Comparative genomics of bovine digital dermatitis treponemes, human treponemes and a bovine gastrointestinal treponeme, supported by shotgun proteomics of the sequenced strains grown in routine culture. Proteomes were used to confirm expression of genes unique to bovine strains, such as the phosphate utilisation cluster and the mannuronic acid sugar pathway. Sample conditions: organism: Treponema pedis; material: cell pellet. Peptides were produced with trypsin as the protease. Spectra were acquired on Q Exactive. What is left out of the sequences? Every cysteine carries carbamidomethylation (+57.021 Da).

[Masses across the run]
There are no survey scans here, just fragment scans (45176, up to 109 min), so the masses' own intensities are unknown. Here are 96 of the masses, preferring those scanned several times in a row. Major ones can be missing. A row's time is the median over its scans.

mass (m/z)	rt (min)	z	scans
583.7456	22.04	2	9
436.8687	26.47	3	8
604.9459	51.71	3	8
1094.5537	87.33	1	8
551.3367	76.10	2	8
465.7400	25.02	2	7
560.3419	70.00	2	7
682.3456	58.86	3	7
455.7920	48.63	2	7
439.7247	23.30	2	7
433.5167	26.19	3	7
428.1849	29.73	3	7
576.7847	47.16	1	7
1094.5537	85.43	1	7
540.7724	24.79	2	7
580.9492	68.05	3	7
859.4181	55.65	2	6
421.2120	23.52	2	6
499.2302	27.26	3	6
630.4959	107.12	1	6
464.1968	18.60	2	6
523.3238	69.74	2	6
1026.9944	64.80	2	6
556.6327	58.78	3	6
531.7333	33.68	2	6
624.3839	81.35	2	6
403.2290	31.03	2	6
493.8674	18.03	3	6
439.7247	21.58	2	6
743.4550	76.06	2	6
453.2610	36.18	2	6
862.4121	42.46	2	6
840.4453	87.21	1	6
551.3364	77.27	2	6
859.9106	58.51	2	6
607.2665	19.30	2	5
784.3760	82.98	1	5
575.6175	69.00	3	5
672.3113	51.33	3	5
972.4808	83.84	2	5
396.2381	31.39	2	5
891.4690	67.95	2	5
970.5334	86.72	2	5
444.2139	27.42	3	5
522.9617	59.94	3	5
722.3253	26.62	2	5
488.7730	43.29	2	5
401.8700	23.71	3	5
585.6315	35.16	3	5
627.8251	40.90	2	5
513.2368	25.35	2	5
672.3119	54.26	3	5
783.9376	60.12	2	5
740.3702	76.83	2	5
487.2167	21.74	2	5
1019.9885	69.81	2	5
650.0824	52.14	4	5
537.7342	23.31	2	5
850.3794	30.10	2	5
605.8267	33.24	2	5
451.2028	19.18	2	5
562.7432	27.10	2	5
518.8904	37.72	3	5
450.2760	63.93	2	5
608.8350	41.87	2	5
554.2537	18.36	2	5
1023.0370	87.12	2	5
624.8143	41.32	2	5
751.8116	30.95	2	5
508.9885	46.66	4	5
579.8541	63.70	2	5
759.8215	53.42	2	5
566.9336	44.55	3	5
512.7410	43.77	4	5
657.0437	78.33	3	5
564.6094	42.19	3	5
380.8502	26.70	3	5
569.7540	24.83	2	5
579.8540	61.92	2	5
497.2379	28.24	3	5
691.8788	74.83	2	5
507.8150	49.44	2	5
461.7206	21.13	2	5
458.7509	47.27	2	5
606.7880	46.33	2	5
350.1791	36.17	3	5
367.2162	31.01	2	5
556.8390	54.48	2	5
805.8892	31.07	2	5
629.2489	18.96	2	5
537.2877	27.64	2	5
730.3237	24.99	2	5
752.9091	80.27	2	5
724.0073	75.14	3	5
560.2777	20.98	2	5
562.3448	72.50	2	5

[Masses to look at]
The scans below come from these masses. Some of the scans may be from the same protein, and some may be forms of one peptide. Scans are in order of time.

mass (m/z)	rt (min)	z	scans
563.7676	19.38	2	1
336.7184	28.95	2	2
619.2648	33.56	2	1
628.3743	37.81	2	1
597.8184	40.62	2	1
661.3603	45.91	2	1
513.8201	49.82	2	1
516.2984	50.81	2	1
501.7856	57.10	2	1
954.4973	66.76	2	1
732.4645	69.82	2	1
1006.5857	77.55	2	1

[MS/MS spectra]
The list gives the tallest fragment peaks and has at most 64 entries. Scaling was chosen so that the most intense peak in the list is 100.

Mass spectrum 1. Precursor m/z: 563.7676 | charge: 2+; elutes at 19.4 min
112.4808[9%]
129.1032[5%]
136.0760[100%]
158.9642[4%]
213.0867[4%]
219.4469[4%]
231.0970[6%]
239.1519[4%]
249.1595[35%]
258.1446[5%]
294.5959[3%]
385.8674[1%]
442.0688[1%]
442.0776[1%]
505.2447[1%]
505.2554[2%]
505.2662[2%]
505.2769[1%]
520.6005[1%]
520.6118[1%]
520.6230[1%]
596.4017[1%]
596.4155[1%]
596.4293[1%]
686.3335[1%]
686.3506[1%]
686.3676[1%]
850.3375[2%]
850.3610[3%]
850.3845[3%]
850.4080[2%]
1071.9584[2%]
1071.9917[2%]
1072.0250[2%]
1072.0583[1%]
Peptide: not identified

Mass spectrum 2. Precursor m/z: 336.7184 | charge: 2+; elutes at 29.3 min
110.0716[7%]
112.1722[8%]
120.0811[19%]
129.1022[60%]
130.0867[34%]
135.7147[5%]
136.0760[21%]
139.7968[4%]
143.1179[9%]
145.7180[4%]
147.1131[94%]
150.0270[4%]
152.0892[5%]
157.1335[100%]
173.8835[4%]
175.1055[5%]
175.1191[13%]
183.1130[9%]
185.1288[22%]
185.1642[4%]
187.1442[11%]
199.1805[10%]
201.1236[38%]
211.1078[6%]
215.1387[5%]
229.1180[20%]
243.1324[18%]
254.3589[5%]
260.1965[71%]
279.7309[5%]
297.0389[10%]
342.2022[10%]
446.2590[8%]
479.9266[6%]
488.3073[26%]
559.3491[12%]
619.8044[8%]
Peptide: no peptide assigned

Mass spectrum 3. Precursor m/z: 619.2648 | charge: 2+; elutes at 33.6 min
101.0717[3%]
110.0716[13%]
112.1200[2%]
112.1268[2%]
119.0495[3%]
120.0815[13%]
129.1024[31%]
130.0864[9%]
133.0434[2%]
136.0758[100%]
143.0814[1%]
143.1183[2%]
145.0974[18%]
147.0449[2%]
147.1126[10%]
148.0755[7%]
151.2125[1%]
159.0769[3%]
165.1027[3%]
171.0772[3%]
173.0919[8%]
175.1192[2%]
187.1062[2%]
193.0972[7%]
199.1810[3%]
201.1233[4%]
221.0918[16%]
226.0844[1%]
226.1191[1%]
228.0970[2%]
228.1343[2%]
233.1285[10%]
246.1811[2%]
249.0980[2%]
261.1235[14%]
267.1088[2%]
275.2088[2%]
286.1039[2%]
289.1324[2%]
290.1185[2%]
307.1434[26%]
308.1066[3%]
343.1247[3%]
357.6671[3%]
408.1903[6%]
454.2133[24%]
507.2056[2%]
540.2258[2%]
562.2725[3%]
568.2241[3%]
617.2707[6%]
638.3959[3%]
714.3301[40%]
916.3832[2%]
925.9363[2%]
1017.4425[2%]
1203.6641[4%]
Peptide: YGTSDPYFCK, probability 0.99
Annotation: Imm-F = 120.0815, y1-H2O = 129.1024, y1-NH3 = 130.0864, Imm-C(cam) = 133.0434, Imm-Y = 136.0758, y1 = 147.1126, internal-GT = 159.0769, a2 = 193.0972, b2 = 221.0918, internal-PY-CO = 233.1285, internal-PY = 261.1235, y2-H2O = 289.1324, y2-NH3 = 290.1185, y2 = 307.1434, internal-FC = 308.1066, y5(2+) = 357.6671, internal-PYF = 408.1903, y3 = 454.2133, internal-PYFC = 568.2241, y4 = 617.2707, y5 = 714.3301, y7 = 916.3832, y8 = 1017.4425

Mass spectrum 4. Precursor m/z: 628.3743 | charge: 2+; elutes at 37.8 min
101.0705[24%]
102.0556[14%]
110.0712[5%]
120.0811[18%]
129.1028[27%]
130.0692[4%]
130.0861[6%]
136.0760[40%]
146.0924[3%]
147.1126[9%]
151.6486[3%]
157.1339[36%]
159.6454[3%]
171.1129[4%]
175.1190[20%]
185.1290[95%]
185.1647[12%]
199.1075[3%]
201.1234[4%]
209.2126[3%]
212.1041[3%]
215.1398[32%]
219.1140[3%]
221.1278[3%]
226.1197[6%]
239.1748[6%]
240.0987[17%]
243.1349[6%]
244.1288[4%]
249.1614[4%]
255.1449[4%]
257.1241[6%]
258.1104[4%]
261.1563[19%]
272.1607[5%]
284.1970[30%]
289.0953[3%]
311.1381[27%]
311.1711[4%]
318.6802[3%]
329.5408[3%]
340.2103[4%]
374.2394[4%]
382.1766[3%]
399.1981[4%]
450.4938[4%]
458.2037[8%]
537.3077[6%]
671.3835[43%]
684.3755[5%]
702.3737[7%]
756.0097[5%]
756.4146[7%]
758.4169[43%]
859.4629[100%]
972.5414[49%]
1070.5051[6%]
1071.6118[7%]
Peptide: IAVITSPTGAAVR, probability 0.99
Annotation: a2 = 157.1339, internal-AV = 171.1129, y1 = 175.1190, b2 = 185.1290, internal-PT = 199.1075, internal-IT = 215.1398, b3 = 284.1970, y7 = 671.3835, y8 = 758.4169, y9 = 859.4629, y10 = 972.5414, y11 = 1071.6118

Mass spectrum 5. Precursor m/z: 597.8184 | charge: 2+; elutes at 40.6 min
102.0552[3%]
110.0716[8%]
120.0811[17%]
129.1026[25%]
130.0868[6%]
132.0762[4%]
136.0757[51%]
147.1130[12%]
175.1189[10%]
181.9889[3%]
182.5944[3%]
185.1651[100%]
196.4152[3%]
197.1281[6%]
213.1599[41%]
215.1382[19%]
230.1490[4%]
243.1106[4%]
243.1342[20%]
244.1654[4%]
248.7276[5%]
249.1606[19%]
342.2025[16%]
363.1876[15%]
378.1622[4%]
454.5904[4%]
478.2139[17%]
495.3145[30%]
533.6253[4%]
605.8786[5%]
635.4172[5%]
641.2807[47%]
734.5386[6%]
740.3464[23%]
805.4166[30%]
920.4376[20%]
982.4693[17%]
Peptide: VIEIVYDDTK, probability 0.99
Annotation: Imm-E = 102.0552, y1-H2O = 129.1026, y1-NH3 = 130.0868, Imm-Y = 136.0757, y1 = 147.1130, a2 = 185.1651, b2 = 213.1599, internal-IE-CO = 215.1382, y2-H2O = 230.1490, internal-IE = 243.1342, b3 = 342.2025, y3 = 363.1876, y4 = 478.2139, y5 = 641.2807, y6 = 740.3464, y8 = 982.4693

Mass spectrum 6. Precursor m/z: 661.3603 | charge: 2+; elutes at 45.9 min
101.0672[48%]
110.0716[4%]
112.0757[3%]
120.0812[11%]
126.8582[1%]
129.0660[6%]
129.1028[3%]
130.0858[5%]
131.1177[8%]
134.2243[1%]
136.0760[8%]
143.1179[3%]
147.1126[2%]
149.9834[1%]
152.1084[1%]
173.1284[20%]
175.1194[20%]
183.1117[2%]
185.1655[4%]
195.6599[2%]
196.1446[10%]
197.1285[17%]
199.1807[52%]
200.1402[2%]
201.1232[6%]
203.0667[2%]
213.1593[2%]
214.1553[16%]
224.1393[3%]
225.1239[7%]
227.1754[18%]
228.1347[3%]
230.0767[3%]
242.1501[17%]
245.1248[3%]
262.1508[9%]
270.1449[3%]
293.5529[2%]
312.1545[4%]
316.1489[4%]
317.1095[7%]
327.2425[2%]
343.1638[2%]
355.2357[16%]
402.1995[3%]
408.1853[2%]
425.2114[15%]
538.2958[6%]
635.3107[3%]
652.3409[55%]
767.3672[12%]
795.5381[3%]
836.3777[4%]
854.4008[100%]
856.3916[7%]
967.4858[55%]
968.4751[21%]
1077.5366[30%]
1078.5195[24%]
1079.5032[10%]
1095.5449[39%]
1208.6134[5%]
Peptide: ILQISDNLYSR, probability 0.99
Annotation: Imm-Y = 136.0760, internal-IS-CO = 173.1284, y1 = 175.1194, internal-IS-H2O = 183.1117, a2 = 199.1807, internal-NL-CO = 200.1402, internal-IS = 201.1232, internal-SD = 203.0667, internal-LQ-CO = 214.1553, b2 = 227.1754, internal-NL = 228.1347, internal-DN = 230.0767, internal-LQ = 242.1501, y2-NH3 = 245.1248, y2 = 262.1508, internal-ISD = 316.1489, internal-SDN = 317.1095, a3 = 327.2425, internal-DNL = 343.1638, b3 = 355.2357, y3-NH3 = 408.1853, y3 = 425.2114, y4 = 538.2958, y5-NH3 = 635.3107, y5 = 652.3409, y6 = 767.3672, y7-H2O = 836.3777, y7 = 854.4008, y8 = 967.4858, y9-H2O = 1077.5366, y9-NH3 = 1078.5195, y9 = 1095.5449, y10 = 1208.6134

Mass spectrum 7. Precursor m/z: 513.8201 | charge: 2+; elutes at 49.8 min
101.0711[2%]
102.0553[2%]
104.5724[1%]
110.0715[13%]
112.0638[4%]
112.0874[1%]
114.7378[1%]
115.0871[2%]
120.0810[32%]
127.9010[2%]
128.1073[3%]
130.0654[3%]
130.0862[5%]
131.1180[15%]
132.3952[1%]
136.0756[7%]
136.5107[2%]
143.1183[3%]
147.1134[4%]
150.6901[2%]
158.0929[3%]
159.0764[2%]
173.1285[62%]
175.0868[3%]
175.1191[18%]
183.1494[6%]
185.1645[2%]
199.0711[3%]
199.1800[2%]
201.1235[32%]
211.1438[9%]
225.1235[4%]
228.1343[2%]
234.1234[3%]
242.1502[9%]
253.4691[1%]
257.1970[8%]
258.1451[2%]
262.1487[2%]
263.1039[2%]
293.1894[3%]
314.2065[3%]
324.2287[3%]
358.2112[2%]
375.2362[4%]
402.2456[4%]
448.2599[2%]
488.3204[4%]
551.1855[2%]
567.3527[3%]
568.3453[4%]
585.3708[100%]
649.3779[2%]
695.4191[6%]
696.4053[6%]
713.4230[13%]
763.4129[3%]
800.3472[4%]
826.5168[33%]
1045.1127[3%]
Peptide: SILQPLLSR, probability 0.99
Annotation: Imm-Q = 101.0711, Imm-R-NH3 = 112.0874, y1-NH3 = 158.0929, a2 = 173.1285, y1 = 175.1191, internal-PL-CO = 183.1494, b2 = 201.1235, internal-PL = 211.1438, internal-LQ = 242.1502, y2 = 262.1487, y5(2+) = 293.1894, b3 = 314.2065, internal-PLL = 324.2287, y3-NH3 = 358.2112, y3 = 375.2362, y4 = 488.3204, y5-H2O = 567.3527, y5-NH3 = 568.3453, y5 = 585.3708, y6-H2O = 695.4191, y6-NH3 = 696.4053, y6 = 713.4230, y7 = 826.5168

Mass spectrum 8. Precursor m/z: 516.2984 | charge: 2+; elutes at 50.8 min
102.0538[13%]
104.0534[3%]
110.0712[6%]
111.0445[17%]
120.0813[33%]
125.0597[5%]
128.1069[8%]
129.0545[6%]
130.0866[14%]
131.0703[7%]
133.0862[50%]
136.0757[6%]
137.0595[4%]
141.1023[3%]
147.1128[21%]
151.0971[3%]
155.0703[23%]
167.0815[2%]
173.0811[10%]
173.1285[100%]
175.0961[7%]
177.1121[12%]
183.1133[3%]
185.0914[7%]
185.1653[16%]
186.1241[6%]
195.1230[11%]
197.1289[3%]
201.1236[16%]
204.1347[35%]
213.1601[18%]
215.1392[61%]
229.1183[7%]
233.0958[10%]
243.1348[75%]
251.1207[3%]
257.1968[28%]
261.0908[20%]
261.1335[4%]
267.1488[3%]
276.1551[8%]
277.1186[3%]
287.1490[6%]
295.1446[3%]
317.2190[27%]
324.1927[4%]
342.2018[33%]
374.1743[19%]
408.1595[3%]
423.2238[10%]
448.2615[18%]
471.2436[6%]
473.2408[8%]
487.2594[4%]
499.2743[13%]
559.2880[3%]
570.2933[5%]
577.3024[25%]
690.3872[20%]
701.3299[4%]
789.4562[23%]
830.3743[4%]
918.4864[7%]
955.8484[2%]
Peptide: IEVIEMLGK, probability 0.90
Annotation: Imm-E = 102.0538, Imm-M = 104.0534, y1-NH3 = 130.0866, y1 = 147.1128, y2-H2O = 186.1241, y2 = 204.1347, a2 = 215.1392, b2 = 243.1348, y3 = 317.2190, b3-H2O = 324.1927, b3 = 342.2018, internal-IEM = 374.1743, y4 = 448.2615, internal-EVIE = 471.2436, internal-VIEM = 473.2408, internal-IEML = 487.2594, y5-H2O = 559.2880, y5 = 577.3024, y6 = 690.3872, y7 = 789.4562

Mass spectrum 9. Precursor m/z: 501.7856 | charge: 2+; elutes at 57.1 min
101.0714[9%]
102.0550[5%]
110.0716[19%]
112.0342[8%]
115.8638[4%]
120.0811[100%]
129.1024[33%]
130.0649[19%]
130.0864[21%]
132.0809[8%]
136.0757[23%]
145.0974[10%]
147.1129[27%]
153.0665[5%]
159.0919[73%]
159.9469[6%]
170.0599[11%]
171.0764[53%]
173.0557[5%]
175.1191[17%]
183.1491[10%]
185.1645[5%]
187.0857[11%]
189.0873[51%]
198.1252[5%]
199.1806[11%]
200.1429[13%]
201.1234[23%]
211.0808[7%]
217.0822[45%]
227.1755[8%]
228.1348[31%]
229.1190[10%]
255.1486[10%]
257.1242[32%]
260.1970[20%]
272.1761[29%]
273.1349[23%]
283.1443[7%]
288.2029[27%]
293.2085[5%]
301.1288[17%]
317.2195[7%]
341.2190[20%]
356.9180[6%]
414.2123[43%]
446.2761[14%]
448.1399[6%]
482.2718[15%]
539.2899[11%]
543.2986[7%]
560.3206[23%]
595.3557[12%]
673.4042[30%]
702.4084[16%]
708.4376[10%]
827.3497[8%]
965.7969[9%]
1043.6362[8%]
Peptide: TDILNWIK, probability 0.99
Annotation: y1-H2O = 129.1024, y1-NH3 = 130.0864, y1 = 147.1129, Imm-W = 159.0919, a2 = 189.0873, b2 = 217.0822, y2 = 260.1970, internal-ILN = 341.2190, internal-LNW = 414.2123, y3 = 446.2761, y4-NH3 = 543.2986, y4 = 560.3206, y5 = 673.4042

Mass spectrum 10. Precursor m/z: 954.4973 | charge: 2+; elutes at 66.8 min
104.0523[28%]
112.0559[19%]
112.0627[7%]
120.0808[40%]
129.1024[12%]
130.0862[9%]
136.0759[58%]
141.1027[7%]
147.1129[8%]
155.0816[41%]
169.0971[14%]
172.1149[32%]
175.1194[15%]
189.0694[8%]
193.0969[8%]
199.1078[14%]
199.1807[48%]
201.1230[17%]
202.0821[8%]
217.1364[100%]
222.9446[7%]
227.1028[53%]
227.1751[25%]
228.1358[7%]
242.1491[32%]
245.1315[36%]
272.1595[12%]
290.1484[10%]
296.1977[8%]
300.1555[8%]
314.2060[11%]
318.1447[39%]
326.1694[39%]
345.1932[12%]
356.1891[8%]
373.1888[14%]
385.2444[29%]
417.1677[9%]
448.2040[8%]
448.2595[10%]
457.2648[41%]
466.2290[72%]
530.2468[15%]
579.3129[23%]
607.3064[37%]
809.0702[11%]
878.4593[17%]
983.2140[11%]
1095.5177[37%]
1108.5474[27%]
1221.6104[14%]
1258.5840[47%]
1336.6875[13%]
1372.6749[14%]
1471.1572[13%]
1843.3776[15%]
Peptide: MIAGLNSITEGELIFGDK, probability 0.90
Annotation: Imm-M = 104.0523, Imm-F = 120.0808, y1-H2O = 129.1024, y1-NH3 = 130.0862, y1 = 147.1129, a2 = 217.1364, internal-IAG = 242.1491, b2 = 245.1315, internal-GEL = 300.1555, a4 = 345.1932, b4 = 373.1888, y4 = 466.2290, y5 = 579.3129, y8 = 878.4593, y10 = 1108.5474

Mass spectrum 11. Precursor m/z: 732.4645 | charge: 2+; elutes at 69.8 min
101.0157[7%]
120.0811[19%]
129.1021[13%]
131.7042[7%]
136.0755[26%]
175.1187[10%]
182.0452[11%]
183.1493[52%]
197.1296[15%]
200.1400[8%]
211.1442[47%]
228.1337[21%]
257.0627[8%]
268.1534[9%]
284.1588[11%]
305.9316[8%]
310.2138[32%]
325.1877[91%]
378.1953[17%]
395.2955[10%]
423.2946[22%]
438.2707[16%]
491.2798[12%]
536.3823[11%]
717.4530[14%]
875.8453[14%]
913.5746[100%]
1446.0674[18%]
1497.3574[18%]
Peptide: IPLNLPVLLISGSK, probability 0.90
Annotation: y1-H2O = 129.1021, a2 = 183.1493, b2 = 211.1442, internal-LPV = 310.2138, internal-PLN = 325.1877, y4 = 378.1953, internal-LPVL = 423.2946, b4 = 438.2707, y5 = 491.2798, internal-PVLLI = 536.3823, y7 = 717.4530, y9 = 913.5746

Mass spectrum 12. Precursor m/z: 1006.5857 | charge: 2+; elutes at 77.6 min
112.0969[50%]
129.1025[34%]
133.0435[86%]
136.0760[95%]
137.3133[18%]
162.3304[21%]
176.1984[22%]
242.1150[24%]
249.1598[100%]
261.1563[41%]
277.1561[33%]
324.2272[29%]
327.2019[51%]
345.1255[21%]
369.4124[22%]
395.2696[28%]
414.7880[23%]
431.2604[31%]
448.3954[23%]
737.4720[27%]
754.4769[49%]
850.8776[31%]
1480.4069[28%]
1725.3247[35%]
Peptide: YICPSGILLGALPLIAVNK, probability 0.60
Annotation: y1-H2O = 129.1025, Imm-C(cam) = 133.0435, Imm-Y = 136.0760, internal-PSG = 242.1150, a2 = 249.1598, y2 = 261.1563, b2 = 277.1561, internal-LPL = 324.2272, internal-CPS = 345.1255, y4 = 431.2604, y7 = 754.4769

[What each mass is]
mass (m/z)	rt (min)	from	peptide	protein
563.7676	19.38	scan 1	unlabelled	-
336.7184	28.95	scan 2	unlabelled	-
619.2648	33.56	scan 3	YGTSDPYFCK	Iron-sulfur cluster-binding protein (S5ZQD3)
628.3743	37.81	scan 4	IAVITSPTGAAVR	xseA
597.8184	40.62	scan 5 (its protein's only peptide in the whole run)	VIEIVYDDTK	YibE/F family protein (S5ZK04) (rests on one peptide)
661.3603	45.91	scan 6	ILQISDNLYSR	ABC transporter-like protein (S6A944)
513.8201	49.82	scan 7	SILQPLLSR	xseA
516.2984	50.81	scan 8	IEVIEMLGK	ABC transporter-like protein (S6A944)
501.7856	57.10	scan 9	TDILNWIK	Alpha/beta fold family hydrolase (S6A505)
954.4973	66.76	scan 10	MIAGLNSITEGELIFGDK	ABC transporter-like protein (S6A944)
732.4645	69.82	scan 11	IPLNLPVLLISGSK	Alpha/beta fold family hydrolase (S6A505)
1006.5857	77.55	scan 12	YICPSGILLGALPLIAVNK (uncertain)	Iron-sulfur cluster-binding protein (S5ZQD3), if the peptide is right

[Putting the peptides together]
- Scans 4 and 7: 2 peptides of Exodeoxyribonuclease 7 large subunit (xseA, S5ZJL3, Treponema pedis). These scans cover residues 137-149 and 305-313 of its 395 residues.
- Scans 6, 8 and 10: 3 peptides of ABC transporter-like protein (TPE_2455, S6A944, Treponema pedis). These scans cover residues 49-66, 121-131 and 302-310 of its 361 residues.
- Scans 9 and 11: 2 peptides of Alpha/beta fold family hydrolase (TPE_2504, S6A505, Treponema pedis). These scans cover residues 233-246 and 294-301 of its 306 residues.